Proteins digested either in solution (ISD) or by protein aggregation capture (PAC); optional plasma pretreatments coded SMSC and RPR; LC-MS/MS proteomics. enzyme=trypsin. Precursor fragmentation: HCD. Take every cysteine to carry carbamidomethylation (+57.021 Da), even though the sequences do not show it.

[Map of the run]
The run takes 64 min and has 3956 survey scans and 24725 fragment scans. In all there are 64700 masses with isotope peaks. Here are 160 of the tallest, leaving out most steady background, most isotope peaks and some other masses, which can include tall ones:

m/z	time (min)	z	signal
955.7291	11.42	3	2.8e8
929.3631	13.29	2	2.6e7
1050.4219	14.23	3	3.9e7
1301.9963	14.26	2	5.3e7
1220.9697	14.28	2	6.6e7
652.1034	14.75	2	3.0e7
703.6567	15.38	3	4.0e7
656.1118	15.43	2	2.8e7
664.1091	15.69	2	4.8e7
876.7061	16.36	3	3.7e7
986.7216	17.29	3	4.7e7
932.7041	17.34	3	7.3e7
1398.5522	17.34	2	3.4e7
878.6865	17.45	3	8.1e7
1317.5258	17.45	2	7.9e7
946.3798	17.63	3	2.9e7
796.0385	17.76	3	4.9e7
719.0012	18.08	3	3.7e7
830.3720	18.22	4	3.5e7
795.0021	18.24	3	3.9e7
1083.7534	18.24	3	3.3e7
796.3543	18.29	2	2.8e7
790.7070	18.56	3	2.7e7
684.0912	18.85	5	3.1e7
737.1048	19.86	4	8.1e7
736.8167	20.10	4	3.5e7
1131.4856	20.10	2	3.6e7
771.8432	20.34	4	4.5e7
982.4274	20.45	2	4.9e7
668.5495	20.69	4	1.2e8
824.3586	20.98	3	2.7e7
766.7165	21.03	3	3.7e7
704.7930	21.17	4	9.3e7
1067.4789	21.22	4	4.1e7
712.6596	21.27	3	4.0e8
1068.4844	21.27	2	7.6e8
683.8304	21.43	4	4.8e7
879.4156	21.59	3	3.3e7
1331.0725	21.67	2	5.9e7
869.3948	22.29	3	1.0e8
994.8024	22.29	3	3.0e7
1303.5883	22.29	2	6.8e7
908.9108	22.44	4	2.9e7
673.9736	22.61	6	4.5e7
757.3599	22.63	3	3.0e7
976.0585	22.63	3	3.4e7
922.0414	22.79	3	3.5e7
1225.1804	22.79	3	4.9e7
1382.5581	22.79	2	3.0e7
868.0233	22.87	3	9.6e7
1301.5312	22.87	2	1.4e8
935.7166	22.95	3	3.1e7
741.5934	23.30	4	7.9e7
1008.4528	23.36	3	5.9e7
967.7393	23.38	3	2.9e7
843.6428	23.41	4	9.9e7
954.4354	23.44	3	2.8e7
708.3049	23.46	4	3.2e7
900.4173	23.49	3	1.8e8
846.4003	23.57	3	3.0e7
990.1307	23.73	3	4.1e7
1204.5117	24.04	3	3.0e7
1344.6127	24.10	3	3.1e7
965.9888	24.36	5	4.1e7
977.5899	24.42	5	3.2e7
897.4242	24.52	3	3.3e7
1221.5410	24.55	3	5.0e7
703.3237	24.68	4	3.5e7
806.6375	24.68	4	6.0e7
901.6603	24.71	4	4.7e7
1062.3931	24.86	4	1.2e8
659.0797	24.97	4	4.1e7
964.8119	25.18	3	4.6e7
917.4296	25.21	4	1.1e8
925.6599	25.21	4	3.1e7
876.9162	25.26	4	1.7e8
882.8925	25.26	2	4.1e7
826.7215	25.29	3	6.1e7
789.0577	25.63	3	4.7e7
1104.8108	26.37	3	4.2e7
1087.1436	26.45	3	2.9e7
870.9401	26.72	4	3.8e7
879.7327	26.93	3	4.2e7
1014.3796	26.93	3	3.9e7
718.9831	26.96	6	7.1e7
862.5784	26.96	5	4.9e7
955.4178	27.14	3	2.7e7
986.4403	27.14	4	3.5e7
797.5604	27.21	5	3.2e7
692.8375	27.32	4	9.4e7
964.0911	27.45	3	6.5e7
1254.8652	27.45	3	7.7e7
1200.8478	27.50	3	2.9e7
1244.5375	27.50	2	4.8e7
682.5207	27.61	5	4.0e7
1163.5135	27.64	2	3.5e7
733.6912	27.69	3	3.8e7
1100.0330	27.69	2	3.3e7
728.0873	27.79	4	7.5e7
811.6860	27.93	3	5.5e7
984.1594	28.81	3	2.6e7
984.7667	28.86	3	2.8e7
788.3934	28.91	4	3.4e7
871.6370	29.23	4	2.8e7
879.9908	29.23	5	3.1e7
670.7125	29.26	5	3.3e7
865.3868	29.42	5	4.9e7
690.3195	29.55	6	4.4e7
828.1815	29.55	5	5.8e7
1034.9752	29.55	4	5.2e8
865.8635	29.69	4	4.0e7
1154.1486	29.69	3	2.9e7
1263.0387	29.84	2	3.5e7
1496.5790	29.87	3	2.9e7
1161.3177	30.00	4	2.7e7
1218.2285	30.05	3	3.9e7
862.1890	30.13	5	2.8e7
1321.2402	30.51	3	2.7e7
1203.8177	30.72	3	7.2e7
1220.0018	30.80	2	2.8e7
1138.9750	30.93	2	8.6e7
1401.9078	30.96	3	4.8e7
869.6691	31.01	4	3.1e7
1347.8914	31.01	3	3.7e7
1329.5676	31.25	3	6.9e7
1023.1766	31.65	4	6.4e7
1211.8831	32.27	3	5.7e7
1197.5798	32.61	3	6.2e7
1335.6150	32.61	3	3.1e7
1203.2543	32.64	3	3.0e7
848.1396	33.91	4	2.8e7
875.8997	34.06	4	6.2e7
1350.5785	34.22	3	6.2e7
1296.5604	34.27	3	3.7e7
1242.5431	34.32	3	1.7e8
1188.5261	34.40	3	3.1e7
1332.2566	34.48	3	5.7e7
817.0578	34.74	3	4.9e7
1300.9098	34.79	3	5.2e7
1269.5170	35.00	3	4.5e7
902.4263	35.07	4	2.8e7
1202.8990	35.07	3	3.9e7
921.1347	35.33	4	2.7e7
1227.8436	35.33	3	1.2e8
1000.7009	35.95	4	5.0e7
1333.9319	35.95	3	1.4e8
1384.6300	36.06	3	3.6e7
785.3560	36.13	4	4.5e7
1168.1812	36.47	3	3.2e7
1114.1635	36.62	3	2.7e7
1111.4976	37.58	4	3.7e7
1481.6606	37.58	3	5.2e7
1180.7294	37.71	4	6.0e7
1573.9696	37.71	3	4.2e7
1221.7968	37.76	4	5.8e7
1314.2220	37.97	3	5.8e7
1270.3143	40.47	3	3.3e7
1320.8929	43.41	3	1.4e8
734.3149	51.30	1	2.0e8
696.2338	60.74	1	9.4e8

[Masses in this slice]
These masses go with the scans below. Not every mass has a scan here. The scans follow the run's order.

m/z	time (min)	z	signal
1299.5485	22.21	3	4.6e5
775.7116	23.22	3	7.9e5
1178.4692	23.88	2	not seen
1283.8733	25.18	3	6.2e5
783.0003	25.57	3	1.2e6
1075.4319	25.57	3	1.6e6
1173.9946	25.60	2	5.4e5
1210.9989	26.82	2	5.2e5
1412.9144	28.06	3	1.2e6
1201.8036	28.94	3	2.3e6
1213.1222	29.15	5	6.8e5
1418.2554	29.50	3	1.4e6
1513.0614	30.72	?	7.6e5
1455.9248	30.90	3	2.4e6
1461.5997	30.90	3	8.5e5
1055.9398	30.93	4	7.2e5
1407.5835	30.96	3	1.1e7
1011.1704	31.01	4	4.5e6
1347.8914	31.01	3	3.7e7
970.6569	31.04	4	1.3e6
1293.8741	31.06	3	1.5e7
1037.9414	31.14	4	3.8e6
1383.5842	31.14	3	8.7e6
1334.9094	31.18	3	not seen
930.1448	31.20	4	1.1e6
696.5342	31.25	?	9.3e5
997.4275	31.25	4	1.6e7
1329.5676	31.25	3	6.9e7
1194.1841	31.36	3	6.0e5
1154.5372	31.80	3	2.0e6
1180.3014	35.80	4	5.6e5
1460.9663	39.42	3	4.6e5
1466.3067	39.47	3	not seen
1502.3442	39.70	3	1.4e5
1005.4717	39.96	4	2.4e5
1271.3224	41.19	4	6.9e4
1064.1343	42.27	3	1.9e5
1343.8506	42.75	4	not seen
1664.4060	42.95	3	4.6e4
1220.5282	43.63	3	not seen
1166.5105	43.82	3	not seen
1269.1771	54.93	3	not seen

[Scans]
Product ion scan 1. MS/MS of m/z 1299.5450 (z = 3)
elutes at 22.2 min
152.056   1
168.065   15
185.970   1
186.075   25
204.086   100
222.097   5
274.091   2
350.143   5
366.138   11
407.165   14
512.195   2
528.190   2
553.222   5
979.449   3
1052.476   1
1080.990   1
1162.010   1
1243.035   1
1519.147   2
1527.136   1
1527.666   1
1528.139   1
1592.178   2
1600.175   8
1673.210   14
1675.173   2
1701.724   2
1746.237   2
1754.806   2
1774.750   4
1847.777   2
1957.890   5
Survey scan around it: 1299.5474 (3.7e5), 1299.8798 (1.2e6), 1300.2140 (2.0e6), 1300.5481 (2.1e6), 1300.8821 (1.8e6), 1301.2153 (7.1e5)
Fragment assignments: nothing assigned
Interpretation: no confident match

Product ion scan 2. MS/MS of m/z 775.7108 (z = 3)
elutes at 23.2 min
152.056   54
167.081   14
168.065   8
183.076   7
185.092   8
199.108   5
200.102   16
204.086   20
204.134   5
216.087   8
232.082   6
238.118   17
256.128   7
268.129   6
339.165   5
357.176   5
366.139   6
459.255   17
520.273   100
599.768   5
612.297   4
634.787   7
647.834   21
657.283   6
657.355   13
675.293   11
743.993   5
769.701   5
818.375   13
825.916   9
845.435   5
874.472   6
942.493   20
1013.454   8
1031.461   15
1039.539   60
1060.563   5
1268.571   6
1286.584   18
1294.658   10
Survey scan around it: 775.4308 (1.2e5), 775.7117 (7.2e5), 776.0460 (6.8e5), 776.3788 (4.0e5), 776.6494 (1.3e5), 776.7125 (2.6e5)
Fragment assignments: y2 +GK at 204.134, y5 +PSA at 459.255, y7 +PT at 657.355, y9 +ST at 845.435, y10 +P at 942.493, y11 +P at 1039.539, y11++ at 520.273, y14 +PSA at 1294.658, y14++ at 647.834, y18++ at 825.916, b2 +AQ at 200.102, b7 at 675.293, b11 at 1031.461, b14 +PSA at 1286.584, b2-NH3 at 183.076, b7-H2O at 657.283, b11-H2O at 1013.454, b14-H2O at 1268.571, precursor-H2O+++ at 769.701, int. PS-H2O at 167.081, int. PS at 185.092, int. PT at 199.108, int. SAP-H2O at 238.118, int. SAP at 256.128, int. APTS at 357.176
Interpretation: AQTSTDAPTSAPSAPPSTPTPSAGK
Match probability: 90%

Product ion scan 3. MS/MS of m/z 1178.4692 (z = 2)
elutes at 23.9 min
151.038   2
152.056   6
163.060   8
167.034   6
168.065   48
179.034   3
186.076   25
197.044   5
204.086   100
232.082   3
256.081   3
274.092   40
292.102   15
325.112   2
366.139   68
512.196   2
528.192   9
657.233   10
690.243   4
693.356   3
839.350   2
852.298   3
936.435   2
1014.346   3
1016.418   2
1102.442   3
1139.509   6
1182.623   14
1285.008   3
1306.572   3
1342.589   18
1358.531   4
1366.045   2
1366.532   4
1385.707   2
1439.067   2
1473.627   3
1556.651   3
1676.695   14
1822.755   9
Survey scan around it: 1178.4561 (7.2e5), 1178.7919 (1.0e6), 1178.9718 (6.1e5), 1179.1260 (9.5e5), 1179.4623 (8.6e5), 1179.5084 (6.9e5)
Fragment assignments: nothing assigned
Interpretation: unknown

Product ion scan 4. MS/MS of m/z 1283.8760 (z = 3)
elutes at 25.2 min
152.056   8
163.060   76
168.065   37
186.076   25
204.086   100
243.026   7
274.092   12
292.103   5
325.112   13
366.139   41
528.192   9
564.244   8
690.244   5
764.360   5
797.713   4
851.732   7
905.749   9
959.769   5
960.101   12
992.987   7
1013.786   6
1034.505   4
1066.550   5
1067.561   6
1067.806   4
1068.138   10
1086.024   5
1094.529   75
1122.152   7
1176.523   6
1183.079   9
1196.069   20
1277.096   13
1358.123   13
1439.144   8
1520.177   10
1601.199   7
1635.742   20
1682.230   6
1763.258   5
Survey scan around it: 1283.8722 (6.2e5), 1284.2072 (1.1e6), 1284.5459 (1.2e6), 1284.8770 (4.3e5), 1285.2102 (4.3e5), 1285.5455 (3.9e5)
Fragment assignments: nothing assigned
Interpretation: no reliable match

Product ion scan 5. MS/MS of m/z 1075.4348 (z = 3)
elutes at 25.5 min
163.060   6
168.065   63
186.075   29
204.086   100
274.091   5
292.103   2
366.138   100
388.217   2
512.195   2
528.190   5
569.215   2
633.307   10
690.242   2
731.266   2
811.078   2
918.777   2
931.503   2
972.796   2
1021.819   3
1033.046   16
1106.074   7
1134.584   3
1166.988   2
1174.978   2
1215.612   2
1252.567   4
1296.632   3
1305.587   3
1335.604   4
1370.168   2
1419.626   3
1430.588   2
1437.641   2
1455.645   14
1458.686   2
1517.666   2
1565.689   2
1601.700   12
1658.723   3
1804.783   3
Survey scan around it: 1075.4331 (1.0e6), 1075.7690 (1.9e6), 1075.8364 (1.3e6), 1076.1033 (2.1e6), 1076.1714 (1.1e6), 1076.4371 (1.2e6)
Fragment assignments: nothing assigned
Interpretation: not identified

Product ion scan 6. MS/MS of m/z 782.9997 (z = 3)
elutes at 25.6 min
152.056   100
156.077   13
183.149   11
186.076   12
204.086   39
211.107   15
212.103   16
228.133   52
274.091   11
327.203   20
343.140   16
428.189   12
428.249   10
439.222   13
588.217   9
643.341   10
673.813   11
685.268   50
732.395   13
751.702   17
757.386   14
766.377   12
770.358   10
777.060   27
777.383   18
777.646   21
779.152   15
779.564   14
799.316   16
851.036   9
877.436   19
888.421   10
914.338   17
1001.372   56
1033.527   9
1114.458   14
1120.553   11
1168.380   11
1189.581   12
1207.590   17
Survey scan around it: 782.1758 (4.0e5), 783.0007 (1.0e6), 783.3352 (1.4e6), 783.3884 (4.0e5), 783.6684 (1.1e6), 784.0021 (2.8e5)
Fragment assignments: y1 +H at 156.077, y4 +GNT at 428.189, y5 +C at 588.217, y6 +P at 685.268, y6++ at 343.140, y7 +N at 799.316, y8 +D at 914.338, y9 +S at 1001.372, y10 +I at 1114.458, b2 +VQ at 228.133, b3 +V at 327.203, b4 +T at 428.249, b6 +SQ at 643.341, b7 +N at 757.386, b8 +M at 888.421, b2-NH3 at 211.107, int. NP at 212.103
Interpretation: VQVTSQNMGCQISDNPCGNTH
Match probability: 99%

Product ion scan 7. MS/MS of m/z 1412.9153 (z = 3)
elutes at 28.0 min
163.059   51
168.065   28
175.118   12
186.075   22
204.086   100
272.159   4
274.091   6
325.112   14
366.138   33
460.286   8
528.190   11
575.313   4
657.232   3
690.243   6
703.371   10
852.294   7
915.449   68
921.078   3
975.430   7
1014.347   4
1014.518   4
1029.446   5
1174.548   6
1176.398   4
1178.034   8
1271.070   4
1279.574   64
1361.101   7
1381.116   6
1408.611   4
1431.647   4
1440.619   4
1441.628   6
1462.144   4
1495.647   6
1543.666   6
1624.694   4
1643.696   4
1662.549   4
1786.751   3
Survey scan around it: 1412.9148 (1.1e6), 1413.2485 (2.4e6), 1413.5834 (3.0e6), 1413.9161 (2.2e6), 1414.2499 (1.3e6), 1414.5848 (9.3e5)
Fragment assignments: y1 +R at 175.118, y4 +TAI at 460.286, y5 +D at 575.313, y6 +Q at 703.371, y8 +PD at 915.449, y9 +V at 1014.518, y10 +C at 1174.548, y12 +SM[Oxidation] at 1408.611, y13 +S at 1495.647, b3 +GLT at 272.159, b13 at 1440.619, y13-CH4SO at 1431.647, HexNAc-2H2O oxonium at 168.065, HexNAc-H2O oxonium at 186.075, HexNAc oxonium at 204.086, NeuAc-H2O oxonium at 274.091, HexHexNAc oxonium at 366.138, Hex2HexNAc oxonium at 528.190, HexHexNAcNeuAc oxonium at 657.232, Y2+++ at 921.078, Y0++ at 1178.034, Y1++ at 1279.574, Y2++ at 1381.116, Y3++ at 1462.144, b13 isotope at 1441.628
Interpretation: GLTFQQNASSM[Oxidation]CVPDQDTAIR with an N-glycan of about 1882 Da, composition not settled
Match probability: 90%

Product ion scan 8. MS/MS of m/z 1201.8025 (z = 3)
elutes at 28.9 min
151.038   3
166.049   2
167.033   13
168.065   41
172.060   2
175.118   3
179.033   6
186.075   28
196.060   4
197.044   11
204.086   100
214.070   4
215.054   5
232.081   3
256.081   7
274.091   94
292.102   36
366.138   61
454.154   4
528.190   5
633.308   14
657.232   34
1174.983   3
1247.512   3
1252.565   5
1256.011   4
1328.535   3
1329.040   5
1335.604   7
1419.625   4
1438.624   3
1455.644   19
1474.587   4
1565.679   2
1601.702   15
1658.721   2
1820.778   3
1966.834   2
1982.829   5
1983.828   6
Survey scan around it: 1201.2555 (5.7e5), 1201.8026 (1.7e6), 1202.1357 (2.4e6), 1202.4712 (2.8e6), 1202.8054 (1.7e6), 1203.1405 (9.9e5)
Fragment assignments: y1 +R at 175.118, y5 at 633.308, HexNAc-2H2O oxonium at 168.065, HexNAc-H2O oxonium at 186.075, HexNAc oxonium at 204.086, NeuAc-H2O oxonium at 274.091, NeuAc oxonium at 292.102, HexHexNAc oxonium at 366.138, Hex2HexNAc oxonium at 528.190, HexHexNAcNeuAc oxonium at 657.232, Y0 at 1252.565, Y1 at 1455.644, Y1+Fuc at 1601.702, Y2 at 1658.721, Y3 at 1820.778, Y4 at 1982.829, Y4 isotope at 1983.828
Interpretation: N[Glycan:HexNAc4Hex5Fuc1NeuAc2]FTAADWGQSR
Match probability: 90%

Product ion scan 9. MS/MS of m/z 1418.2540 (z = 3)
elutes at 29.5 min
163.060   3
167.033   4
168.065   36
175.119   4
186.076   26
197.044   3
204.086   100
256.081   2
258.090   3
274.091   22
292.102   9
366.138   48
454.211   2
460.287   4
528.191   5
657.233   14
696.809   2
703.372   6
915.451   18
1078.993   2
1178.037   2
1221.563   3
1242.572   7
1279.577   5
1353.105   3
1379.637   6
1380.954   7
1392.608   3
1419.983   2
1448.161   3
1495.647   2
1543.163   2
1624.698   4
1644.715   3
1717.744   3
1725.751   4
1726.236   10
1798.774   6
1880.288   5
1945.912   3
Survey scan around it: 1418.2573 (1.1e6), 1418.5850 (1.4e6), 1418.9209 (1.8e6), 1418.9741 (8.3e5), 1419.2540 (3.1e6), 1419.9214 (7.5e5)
Fragment assignments: y1 +R at 175.119, y4 +TAI at 460.287, y6 +QD at 703.372, y8 +PD at 915.451, y13 at 1495.647, HexNAc-2H2O oxonium at 168.065, HexNAc-H2O oxonium at 186.076, HexNAc oxonium at 204.086, NeuAc-H2O oxonium at 274.091, NeuAc oxonium at 292.102, HexHexNAc oxonium at 366.138, Hex2HexNAc oxonium at 528.191, HexHexNAcNeuAc oxonium at 657.233, Y0++ at 1178.037, Y1++ at 1279.577, Y4++ at 1543.163
Interpretation: GLTFQQN[Glycan:HexNAc4Hex4Fuc1NeuAc1]ASSM[Oxidation]CVPDQDTAIR
Match probability: 90%

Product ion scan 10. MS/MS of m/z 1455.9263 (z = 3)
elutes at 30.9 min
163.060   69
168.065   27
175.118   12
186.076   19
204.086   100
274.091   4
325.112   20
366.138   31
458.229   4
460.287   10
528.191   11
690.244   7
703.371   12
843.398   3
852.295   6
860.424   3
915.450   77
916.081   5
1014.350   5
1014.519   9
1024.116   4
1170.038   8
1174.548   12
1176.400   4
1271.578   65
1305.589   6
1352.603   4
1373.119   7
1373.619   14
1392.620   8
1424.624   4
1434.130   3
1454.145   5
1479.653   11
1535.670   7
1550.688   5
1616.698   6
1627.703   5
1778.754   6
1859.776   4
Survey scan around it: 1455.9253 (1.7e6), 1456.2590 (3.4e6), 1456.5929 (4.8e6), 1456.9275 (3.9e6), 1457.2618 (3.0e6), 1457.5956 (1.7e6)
Fragment assignments: y1 +R at 175.118, y4 +TAI at 460.287, y6 +QD at 703.371, y8 +PD at 915.450, y8++ at 458.229, y9 +V at 1014.519, y10 +C at 1174.548, y11 +M at 1305.589, y12 +S at 1392.620, y13 +S at 1479.653, y14 +A at 1550.688, b8 at 860.424, b13 at 1424.624, b8-NH3 at 843.398, HexNAc-2H2O oxonium at 168.065, HexNAc-H2O oxonium at 186.076, HexNAc oxonium at 204.086, HexHexNAc oxonium at 366.138, Hex2HexNAc oxonium at 528.191, Y0++ at 1170.038, Y1++ at 1271.578, Y2++ at 1373.119, Y3++ at 1454.145, Y2++ isotope at 1373.619
Interpretation: GLTFQQNASSMCVPDQDTAIR carrying about 2027 Da of N-glycan of unsettled composition
Match probability: 90%

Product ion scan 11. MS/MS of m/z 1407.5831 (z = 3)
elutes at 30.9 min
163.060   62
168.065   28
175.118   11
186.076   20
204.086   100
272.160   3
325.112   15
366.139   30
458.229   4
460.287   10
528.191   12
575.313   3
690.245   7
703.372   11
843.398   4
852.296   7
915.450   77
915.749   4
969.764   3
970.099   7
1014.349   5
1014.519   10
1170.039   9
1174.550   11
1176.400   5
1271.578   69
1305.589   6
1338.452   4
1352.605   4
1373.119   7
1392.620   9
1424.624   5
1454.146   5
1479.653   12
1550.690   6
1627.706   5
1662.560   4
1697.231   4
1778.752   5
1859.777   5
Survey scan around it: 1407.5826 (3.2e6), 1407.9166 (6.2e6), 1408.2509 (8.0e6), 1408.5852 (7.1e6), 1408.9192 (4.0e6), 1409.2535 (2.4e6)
Fragment assignments: y1 +R at 175.118, y4 +TAI at 460.287, y5 +D at 575.313, y6 +Q at 703.372, y8 +PD at 915.450, y8++ at 458.229, y9 +V at 1014.519, y10 +C at 1174.550, y11 +M at 1305.589, y12 +S at 1392.620, y13 +S at 1479.653, y14 +A at 1550.690, b3 +GLT at 272.160, b13 at 1424.624, b8-NH3 at 843.398, HexNAc-2H2O oxonium at 168.065, HexNAc-H2O oxonium at 186.076, HexNAc oxonium at 204.086, HexHexNAc oxonium at 366.139, Hex2HexNAc oxonium at 528.191, Y2+++ at 915.749, Y3+++ at 969.764, Y0++ at 1170.039, Y1++ at 1271.578, Y2++ at 1373.119, Y3++ at 1454.146, Y3+++ isotope at 970.099
Interpretation: GLTFQQNASSMCVPDQDTAIR with an N-glycan of about 1882 Da, composition not settled
Match probability: 90%

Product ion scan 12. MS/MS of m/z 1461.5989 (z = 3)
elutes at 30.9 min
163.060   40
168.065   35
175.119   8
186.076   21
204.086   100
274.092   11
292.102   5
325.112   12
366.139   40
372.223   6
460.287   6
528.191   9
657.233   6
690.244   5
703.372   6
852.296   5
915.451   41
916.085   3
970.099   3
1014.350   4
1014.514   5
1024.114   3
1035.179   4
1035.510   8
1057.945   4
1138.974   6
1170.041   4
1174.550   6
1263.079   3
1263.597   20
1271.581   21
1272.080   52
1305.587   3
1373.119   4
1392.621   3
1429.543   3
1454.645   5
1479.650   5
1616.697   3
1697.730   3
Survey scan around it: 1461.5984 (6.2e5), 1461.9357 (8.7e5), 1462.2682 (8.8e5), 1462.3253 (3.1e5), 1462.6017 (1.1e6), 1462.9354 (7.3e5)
Fragment assignments: y1 +R at 175.119, y4 +TAI at 460.287, y6 +QD at 703.372, y8 +PD at 915.451, y9 +V at 1014.514, y10 +C at 1174.550, y11 +M at 1305.587, y12 +S at 1392.621, y13 +S at 1479.650, HexNAc-2H2O oxonium at 168.065, HexNAc-H2O oxonium at 186.076, HexNAc oxonium at 204.086, NeuAc-H2O oxonium at 274.092, NeuAc oxonium at 292.102, HexHexNAc oxonium at 366.139, Hex2HexNAc oxonium at 528.191, HexHexNAcNeuAc oxonium at 657.233, Y0++ at 1170.041, Y1++ at 1271.581, Y2++ at 1373.119, Y1++ isotope at 1272.080
Interpretation: GLTFQQNASSMCVPDQDTAIR plus an N-glycan near 2044 Da; its composition is open
Match probability: 90%

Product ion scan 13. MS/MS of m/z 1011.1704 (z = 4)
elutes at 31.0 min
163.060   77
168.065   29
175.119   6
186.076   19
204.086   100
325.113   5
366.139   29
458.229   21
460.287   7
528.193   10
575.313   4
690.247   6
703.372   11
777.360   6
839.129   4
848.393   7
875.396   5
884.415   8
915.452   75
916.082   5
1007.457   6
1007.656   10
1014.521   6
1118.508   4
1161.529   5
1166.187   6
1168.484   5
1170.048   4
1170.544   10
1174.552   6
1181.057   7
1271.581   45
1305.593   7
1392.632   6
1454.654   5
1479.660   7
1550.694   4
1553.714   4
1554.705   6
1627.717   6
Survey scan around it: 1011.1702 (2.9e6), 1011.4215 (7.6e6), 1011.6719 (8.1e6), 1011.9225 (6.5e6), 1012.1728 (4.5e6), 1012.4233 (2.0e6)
Fragment assignments: y1 +R at 175.119, y4 +TAI at 460.287, y5 +D at 575.313, y6 +Q at 703.372, y8 +PD at 915.452, y8++ at 458.229, y9 +V at 1014.521, y10 +C at 1174.552, y11 +M at 1305.593, y12 +S at 1392.632, y13 +S at 1479.660, y14 +A at 1550.694, HexNAc-2H2O oxonium at 168.065, HexNAc-H2O oxonium at 186.076, HexNAc oxonium at 204.086, HexHexNAc oxonium at 366.139, Hex2HexNAc oxonium at 528.193, Y0++ at 1170.048, Y1++ at 1271.581, Y0++ isotope at 1170.544
Interpretation: GLTFQQN[Glycan:HexNAc2Hex8]ASSMCVPDQDTAIR
Match probability: 90%

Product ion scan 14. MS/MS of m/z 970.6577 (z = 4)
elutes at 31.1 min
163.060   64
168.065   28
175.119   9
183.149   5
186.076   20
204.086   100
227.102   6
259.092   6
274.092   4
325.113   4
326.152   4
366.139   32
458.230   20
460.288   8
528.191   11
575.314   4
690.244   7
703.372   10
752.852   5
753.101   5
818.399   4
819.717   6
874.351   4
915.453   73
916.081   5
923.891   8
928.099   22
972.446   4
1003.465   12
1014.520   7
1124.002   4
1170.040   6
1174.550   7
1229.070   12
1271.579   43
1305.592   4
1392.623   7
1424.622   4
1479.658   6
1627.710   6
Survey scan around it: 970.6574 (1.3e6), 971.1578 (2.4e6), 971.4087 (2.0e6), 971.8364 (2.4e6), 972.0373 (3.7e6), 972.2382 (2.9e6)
Fragment assignments: y1 +R at 175.119, y4 +TAI at 460.288, y5 +D at 575.314, y6 +Q at 703.372, y7 +D at 818.399, y8 +P at 915.453, y8++ at 458.230, y9 +V at 1014.520, y10 +C at 1174.550, y11 +M at 1305.592, y12 +S at 1392.623, y13 +S at 1479.658, b13 at 1424.622, HexNAc-2H2O oxonium at 168.065, HexNAc-H2O oxonium at 186.076, HexNAc oxonium at 204.086, HexHexNAc oxonium at 366.139, Hex2HexNAc oxonium at 528.191, Y0++ at 1170.040, Y1++ at 1271.579
Interpretation: GLTFQQNASSMCVPDQDTAIR plus an N-glycan near 1541 Da; its composition is open
Match probability: 90%

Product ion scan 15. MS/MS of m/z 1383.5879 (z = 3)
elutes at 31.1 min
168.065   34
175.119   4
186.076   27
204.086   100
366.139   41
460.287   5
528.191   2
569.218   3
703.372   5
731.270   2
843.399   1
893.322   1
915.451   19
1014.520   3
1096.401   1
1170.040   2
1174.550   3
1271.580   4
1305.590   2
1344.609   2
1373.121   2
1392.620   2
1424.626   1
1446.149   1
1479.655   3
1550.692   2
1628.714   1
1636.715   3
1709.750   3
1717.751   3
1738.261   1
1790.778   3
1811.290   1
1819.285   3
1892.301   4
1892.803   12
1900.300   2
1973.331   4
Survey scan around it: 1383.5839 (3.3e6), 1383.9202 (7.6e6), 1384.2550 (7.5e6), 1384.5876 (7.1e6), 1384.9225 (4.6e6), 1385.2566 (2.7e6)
Fragment assignments: y1 +R at 175.119, y4 +TAI at 460.287, y6 +QD at 703.372, y8 +PD at 915.451, y9 +V at 1014.520, y10 +C at 1174.550, y11 +M at 1305.590, y12 +S at 1392.620, y13 +S at 1479.655, y14 +A at 1550.692, b13 at 1424.626, b15 +PD at 1636.715, b8-NH3 at 843.399, HexNAc-2H2O oxonium at 168.065, HexNAc-H2O oxonium at 186.076, HexNAc oxonium at 204.086, HexHexNAc oxonium at 366.139, Hex2HexNAc oxonium at 528.191, Y0++ at 1170.040, Y1++ at 1271.580, Y1+Fuc++ at 1344.609, Y2++ at 1373.121, Y2+Fuc++ at 1446.149
Interpretation: GLTFQQN[Glycan:HexNAc5Hex4Fuc1]ASSMCVPDQDTAIR
Match probability: 90%

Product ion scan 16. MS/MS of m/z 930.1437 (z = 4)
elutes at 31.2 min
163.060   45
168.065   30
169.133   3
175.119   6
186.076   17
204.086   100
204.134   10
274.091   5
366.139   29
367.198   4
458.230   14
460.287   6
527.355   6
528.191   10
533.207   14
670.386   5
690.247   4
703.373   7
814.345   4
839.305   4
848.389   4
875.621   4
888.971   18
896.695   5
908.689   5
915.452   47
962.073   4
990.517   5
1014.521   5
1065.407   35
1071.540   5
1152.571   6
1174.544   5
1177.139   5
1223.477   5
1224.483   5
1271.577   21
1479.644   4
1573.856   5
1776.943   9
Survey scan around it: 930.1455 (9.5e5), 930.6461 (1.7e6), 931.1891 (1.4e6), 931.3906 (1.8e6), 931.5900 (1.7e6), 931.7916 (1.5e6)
Fragment assignments: nothing assigned
Interpretation: unassigned

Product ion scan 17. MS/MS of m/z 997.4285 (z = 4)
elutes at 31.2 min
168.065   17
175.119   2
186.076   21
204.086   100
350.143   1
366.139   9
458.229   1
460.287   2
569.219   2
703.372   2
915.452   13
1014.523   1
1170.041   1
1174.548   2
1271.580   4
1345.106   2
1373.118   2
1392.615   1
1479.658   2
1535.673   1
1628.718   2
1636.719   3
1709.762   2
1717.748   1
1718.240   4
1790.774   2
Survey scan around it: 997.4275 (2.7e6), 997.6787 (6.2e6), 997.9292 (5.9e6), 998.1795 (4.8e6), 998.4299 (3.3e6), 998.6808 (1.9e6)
Fragment assignments: y1 +R at 175.119, y4 +TAI at 460.287, y6 +QD at 703.372, y8 +PD at 915.452, y8++ at 458.229, y9 +V at 1014.523, y10 +C at 1174.548, y12 +SM at 1392.615, y13 +S at 1479.658, b15 at 1636.719, HexNAc-2H2O oxonium at 168.065, HexNAc-H2O oxonium at 186.076, HexNAc oxonium at 204.086, HexHexNAc oxonium at 366.139, Y0++ at 1170.041, Y1++ at 1271.580, Y2++ at 1373.118
Interpretation: GLTFQQNASSMCVPDQDTAIR, glycosylated (about 1648 Da of glycan, composition uncertain)
Match probability: 90%

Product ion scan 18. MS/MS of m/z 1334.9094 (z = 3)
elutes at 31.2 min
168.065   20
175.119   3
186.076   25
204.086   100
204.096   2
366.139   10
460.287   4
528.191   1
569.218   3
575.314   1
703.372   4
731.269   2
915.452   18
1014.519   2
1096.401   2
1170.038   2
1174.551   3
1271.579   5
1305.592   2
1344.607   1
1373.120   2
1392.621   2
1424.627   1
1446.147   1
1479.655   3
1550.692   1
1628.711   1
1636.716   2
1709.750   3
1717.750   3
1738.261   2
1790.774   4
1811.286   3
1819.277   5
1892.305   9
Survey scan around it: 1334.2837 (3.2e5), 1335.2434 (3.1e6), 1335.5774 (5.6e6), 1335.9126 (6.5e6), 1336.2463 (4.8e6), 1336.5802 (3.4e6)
Fragment assignments: y1 +R at 175.119, y4 +TAI at 460.287, y5 +D at 575.314, y6 +Q at 703.372, y8 +PD at 915.452, y9 +V at 1014.519, y10 +C at 1174.551, y11 +M at 1305.592, y12 +S at 1392.621, y13 +S at 1479.655, y14 +A at 1550.692, b13 at 1424.627, b15 +PD at 1636.716, HexNAc-2H2O oxonium at 168.065, HexNAc-H2O oxonium at 186.076, HexNAc oxonium at 204.086, HexHexNAc oxonium at 366.139, Hex2HexNAc oxonium at 528.191, Y0++ at 1170.038, Y1++ at 1271.579, Y2++ at 1373.120
Interpretation: GLTFQQNASSMCVPDQDTAIR with an N-glycan of about 1664 Da, composition not settled
Match probability: 90%

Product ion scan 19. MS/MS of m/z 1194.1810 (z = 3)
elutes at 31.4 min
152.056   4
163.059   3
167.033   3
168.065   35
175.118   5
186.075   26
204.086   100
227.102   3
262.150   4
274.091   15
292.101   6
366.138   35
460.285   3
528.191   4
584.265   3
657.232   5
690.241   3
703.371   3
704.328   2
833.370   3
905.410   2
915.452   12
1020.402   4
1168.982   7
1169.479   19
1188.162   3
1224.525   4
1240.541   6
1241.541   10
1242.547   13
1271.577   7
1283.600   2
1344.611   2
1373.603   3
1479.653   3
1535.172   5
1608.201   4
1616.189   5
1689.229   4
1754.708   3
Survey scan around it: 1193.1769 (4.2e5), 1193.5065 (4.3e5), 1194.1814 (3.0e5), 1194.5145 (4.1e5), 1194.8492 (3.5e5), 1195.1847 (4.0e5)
Fragment assignments: y1 +R at 175.118, y4 +TAI at 460.285, y6 +QD at 703.371, y8 +PD at 915.452, y13 at 1479.653, HexNAc-2H2O oxonium at 168.065, HexNAc-H2O oxonium at 186.075, HexNAc oxonium at 204.086, HexHexNAc oxonium at 366.138, Hex2HexNAc oxonium at 528.191, Y1++ at 1271.577, Y1+Fuc++ at 1344.611, Y4++ at 1535.172, Y5++ at 1616.189
Interpretation: GLTFQQNASSMCVPDQDTAIR plus an N-glycan near 1241 Da; its composition is open
Match probability: 90%

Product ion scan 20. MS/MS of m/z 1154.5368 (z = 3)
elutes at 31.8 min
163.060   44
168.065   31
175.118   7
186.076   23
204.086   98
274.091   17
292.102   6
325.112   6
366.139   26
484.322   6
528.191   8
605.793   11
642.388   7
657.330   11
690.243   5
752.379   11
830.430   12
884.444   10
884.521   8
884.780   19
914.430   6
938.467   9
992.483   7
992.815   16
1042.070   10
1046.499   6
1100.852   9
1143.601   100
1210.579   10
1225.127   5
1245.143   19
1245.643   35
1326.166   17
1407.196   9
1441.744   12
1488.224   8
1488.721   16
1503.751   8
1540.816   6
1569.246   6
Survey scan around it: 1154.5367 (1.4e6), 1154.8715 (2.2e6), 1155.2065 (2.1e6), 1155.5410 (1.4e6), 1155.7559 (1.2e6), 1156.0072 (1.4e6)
Fragment assignments: y1 +R at 175.118, y4 +PVL at 484.322, y8 at 884.521, y14 at 1540.816, b6 at 642.388, b13 at 1441.744, HexNAc-2H2O oxonium at 168.065, HexNAc-H2O oxonium at 186.076, HexNAc oxonium at 204.086, HexHexNAc oxonium at 366.139, Hex2HexNAc oxonium at 528.191, Y2+++ at 830.430, Y3+++ at 884.444, Y4+++ at 938.467, Y5+++ at 992.483, Y0++ at 1042.070, Y1++ at 1143.601, Y2++ at 1245.143, Y3++ at 1326.166, Y4++ at 1407.196, Y5++ at 1488.224, Y3+++ isotope at 884.780, Y5+++ isotope at 992.815, Y2++ isotope at 1245.643, Y5++ isotope at 1488.721
Interpretation: TNITLVCKPGDLESAPVLR, glycosylated (about 1378 Da of glycan, composition uncertain)
Match probability: 90%

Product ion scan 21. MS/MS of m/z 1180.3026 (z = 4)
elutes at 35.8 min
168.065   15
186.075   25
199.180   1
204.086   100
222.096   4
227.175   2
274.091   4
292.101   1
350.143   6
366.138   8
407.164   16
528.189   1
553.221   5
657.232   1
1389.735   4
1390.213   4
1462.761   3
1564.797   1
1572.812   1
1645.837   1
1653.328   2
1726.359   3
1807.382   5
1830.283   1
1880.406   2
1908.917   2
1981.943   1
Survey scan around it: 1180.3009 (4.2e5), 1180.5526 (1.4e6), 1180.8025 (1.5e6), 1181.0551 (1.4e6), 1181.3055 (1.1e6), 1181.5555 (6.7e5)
Fragment assignments: nothing assigned
Interpretation: not identified

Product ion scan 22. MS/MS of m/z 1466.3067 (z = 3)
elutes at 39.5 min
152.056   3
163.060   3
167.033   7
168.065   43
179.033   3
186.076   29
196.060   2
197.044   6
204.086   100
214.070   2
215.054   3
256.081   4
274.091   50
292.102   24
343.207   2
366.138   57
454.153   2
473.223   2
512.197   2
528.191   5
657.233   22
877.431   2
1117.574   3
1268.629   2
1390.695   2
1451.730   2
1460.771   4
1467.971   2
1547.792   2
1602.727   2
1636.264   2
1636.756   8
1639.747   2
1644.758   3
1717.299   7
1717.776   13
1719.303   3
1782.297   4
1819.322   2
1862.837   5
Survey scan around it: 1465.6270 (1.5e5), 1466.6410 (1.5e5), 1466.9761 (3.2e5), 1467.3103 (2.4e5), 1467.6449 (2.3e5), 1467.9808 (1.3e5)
Fragment assignments: nothing assigned
Interpretation: not identified

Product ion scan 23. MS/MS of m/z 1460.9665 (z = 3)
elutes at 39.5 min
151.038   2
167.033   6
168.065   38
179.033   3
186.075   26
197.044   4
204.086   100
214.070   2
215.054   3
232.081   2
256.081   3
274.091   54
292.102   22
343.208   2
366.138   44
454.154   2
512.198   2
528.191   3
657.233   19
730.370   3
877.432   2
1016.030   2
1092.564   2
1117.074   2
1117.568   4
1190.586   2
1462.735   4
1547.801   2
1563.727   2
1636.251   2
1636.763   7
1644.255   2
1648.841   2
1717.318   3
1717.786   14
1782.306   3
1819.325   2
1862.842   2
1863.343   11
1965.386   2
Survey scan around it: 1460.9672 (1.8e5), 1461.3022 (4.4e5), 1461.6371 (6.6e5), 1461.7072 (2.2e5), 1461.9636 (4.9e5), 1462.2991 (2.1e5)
Fragment assignments: nothing assigned
Interpretation: unassigned

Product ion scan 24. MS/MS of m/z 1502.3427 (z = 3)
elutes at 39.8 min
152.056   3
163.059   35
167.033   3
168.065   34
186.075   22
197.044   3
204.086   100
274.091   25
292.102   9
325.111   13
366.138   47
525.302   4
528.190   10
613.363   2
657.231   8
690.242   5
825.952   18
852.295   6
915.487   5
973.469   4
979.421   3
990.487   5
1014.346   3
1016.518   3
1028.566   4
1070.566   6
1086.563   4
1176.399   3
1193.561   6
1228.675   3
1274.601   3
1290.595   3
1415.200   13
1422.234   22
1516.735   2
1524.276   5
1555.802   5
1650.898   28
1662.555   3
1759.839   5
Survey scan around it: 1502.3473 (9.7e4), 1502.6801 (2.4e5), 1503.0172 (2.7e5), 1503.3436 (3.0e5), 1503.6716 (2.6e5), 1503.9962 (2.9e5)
Fragment assignments: nothing assigned
Interpretation: none found

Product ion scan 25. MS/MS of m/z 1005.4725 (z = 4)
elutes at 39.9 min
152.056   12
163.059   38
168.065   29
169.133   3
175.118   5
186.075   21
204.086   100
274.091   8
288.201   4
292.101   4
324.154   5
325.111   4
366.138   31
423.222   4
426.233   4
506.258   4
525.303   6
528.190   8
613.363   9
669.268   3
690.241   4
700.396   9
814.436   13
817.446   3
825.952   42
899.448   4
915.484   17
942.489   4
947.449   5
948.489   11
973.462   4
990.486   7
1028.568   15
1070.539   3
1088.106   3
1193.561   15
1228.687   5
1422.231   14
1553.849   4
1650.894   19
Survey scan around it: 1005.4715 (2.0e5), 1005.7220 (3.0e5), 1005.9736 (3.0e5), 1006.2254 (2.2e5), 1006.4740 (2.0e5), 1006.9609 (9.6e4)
Fragment assignments: nothing assigned
Interpretation: no reliable match

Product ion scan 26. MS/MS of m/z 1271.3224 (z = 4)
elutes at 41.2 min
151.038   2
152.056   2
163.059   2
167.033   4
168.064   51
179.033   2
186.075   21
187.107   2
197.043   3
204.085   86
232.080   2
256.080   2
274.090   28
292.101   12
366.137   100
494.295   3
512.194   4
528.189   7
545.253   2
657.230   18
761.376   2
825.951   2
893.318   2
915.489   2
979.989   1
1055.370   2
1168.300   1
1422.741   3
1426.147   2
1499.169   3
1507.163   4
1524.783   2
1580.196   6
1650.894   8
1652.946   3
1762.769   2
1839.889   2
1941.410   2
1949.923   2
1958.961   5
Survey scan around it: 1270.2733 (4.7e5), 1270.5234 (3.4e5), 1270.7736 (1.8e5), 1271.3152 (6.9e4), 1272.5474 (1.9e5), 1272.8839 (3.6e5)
Fragment assignments: nothing assigned
Interpretation: no reliable match

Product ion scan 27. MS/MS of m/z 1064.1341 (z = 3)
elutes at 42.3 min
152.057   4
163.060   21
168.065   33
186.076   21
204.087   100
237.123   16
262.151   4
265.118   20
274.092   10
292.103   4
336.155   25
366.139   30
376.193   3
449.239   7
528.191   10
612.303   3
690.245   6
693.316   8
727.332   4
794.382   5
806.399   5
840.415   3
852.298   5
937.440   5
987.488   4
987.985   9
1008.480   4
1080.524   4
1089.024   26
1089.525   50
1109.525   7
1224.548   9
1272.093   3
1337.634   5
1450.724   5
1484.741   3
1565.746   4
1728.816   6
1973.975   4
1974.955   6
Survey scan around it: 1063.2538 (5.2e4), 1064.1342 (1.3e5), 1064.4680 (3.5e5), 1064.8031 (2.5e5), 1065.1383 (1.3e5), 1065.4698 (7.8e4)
Fragment assignments: y2 +SR at 262.151, y3 +N at 376.193, b2 +TY at 265.118, b3 +A at 336.155, b4 +I at 449.239, b5 +Y at 612.303, b6 +D at 727.332, b7 +L at 840.415, b13 at 1484.741, a2 at 237.123, HexNAc-2H2O oxonium at 168.065, HexNAc-H2O oxonium at 186.076, HexNAc oxonium at 204.087, HexHexNAc oxonium at 366.139, Hex2HexNAc oxonium at 528.191, Y0++ at 987.488, Y1++ at 1089.024, Y0 at 1973.975, Y0++ isotope at 987.985, Y1++ isotope at 1089.525
Interpretation: TYAIYDLLDTAMINNSR with an N-glycan of about 1216 Da, composition not settled
Match probability: 90%

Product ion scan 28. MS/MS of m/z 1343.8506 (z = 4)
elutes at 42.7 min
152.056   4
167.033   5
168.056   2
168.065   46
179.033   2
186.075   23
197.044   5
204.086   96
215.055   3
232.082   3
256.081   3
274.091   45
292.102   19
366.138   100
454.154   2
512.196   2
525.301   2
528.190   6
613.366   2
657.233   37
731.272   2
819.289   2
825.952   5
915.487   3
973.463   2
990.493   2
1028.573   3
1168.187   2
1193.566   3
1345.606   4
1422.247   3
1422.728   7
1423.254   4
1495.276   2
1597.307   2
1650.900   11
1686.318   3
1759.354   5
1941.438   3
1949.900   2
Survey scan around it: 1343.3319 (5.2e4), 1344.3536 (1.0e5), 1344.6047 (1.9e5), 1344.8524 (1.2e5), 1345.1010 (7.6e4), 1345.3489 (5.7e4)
Fragment assignments: nothing assigned
Interpretation: none found

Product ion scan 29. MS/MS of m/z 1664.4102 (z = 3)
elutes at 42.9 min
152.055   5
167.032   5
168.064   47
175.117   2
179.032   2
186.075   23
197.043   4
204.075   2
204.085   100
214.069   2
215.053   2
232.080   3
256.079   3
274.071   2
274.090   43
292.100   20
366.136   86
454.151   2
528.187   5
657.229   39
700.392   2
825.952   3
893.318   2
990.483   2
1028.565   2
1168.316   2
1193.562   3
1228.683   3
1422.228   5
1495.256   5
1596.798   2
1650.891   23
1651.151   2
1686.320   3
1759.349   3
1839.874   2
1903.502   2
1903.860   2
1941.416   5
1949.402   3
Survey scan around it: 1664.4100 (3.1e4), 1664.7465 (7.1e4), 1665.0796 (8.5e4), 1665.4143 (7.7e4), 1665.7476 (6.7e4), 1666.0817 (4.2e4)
Fragment assignments: y1 +R at 175.117, y6 at 700.392, y9 +LTN at 1028.565, y11 +TV at 1228.683, y15 at 1650.891, y15++ at 825.952, b9 at 990.483, HexNAc-2H2O oxonium at 168.064, HexNAc-H2O oxonium at 186.075, HexNAc oxonium at 204.085, NeuAc-H2O oxonium at 274.090, NeuAc oxonium at 292.100, HexHexNAc oxonium at 366.136, Hex2HexNAc oxonium at 528.187, HexHexNAcNeuAc oxonium at 657.229, Y1++ at 1422.228, Y1+Fuc++ at 1495.256, Y2+Fuc++ at 1596.798
Interpretation: SN[Glycan:HexNAc4Hex5Fuc1NeuAc2]YTPITNVPPEVTVLTNSPVELR
Match probability: 90%

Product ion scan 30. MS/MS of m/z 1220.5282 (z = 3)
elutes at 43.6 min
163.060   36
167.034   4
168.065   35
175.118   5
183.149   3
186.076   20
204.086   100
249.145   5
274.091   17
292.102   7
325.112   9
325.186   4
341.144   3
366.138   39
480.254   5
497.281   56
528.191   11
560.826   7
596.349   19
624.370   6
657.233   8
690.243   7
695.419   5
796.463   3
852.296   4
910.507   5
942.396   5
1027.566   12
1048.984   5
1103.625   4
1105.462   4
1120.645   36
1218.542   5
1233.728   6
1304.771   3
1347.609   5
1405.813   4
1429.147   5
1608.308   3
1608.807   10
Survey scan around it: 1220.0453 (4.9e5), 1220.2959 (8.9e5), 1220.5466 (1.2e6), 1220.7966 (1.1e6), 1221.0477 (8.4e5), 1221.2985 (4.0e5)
Fragment assignments: nothing assigned
Interpretation: unassigned

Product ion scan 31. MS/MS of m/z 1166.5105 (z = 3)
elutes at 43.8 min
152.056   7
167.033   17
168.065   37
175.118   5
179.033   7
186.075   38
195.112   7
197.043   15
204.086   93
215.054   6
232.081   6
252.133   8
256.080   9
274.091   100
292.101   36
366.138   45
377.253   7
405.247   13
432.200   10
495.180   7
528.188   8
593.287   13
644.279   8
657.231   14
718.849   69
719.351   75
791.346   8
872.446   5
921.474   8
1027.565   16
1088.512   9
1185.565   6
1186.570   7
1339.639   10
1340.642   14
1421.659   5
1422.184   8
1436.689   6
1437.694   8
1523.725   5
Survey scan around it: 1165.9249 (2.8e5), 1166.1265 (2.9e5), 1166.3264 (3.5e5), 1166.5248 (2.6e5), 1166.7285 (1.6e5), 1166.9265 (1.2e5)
Fragment assignments: nothing assigned
Interpretation: no peptide assigned

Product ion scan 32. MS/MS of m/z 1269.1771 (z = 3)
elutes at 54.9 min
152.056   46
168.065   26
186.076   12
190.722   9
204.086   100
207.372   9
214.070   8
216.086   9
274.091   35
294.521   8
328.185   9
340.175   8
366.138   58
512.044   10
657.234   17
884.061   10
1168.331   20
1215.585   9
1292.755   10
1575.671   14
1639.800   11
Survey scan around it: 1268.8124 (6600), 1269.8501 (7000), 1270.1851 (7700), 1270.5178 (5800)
Fragment assignments: nothing assigned
Interpretation: no peptide assigned

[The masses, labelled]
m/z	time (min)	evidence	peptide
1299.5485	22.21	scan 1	unknown
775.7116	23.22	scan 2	AQTSTDAPTSAPSAPPSTPTPSAGK
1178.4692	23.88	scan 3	unknown
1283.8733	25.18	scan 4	unknown
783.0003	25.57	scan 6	VQVTSQNMGCQISDNPCGNTH
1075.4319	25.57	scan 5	unknown
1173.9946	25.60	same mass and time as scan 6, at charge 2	VQVTSQNMGCQISDNPCGNTH
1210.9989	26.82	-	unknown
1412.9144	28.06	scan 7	GLTFQQNASSM[Oxidation]CVPDQDTAIR plus an N-glycan near 1882 Da; its composition is open
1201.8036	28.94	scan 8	N[Glycan:HexNAc4Hex5Fuc1NeuAc2]FTAADWGQSR
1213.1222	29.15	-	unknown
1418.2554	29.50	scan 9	GLTFQQN[Glycan:HexNAc4Hex4Fuc1NeuAc1]ASSM[Oxidation]CVPDQDTAIR
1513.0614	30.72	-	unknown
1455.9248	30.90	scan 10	GLTFQQNASSMCVPDQDTAIR plus an N-glycan near 2027 Da; its composition is open
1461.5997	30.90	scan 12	GLTFQQNASSMCVPDQDTAIR plus an N-glycan near 2044 Da; its composition is open
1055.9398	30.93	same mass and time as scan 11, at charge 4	GLTFQQNASSMCVPDQDTAIR carrying about 1882 Da of N-glycan of unsettled composition
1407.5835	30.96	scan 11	GLTFQQNASSMCVPDQDTAIR with an N-glycan of about 1882 Da, composition not settled
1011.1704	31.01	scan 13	GLTFQQN[Glycan:HexNAc2Hex8]ASSMCVPDQDTAIR
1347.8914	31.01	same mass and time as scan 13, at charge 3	GLTFQQN[Glycan:HexNAc2Hex8]ASSMCVPDQDTAIR
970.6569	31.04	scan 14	GLTFQQNASSMCVPDQDTAIR carrying about 1541 Da of N-glycan of unsettled composition
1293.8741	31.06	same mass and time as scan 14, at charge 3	GLTFQQNASSMCVPDQDTAIR plus an N-glycan near 1541 Da; its composition is open
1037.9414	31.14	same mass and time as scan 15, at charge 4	GLTFQQN[Glycan:HexNAc5Hex4Fuc1]ASSMCVPDQDTAIR
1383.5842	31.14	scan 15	GLTFQQN[Glycan:HexNAc5Hex4Fuc1]ASSMCVPDQDTAIR
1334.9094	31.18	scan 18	GLTFQQNASSMCVPDQDTAIR carrying about 1664 Da of N-glycan of unsettled composition
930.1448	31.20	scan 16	unknown
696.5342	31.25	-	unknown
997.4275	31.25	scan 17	GLTFQQNASSMCVPDQDTAIR plus an N-glycan near 1648 Da; its composition is open
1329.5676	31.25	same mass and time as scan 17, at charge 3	GLTFQQNASSMCVPDQDTAIR plus an N-glycan near 1648 Da; its composition is open
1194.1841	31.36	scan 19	GLTFQQNASSMCVPDQDTAIR carrying about 1241 Da of N-glycan of unsettled composition
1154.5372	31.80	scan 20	TNITLVCKPGDLESAPVLR, glycosylated (about 1378 Da of glycan, composition uncertain)
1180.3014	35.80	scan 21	unknown
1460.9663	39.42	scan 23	unknown
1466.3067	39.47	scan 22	unknown
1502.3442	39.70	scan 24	unknown
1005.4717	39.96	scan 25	unknown
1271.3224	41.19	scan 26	unknown
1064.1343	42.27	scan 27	TYAIYDLLDTAMINNSR, glycosylated (about 1216 Da of glycan, composition uncertain)
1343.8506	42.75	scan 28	unknown
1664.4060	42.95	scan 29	SN[Glycan:HexNAc4Hex5Fuc1NeuAc2]YTPITNVPPEVTVLTNSPVELR
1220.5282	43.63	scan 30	unknown
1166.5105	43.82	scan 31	unknown
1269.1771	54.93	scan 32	unknown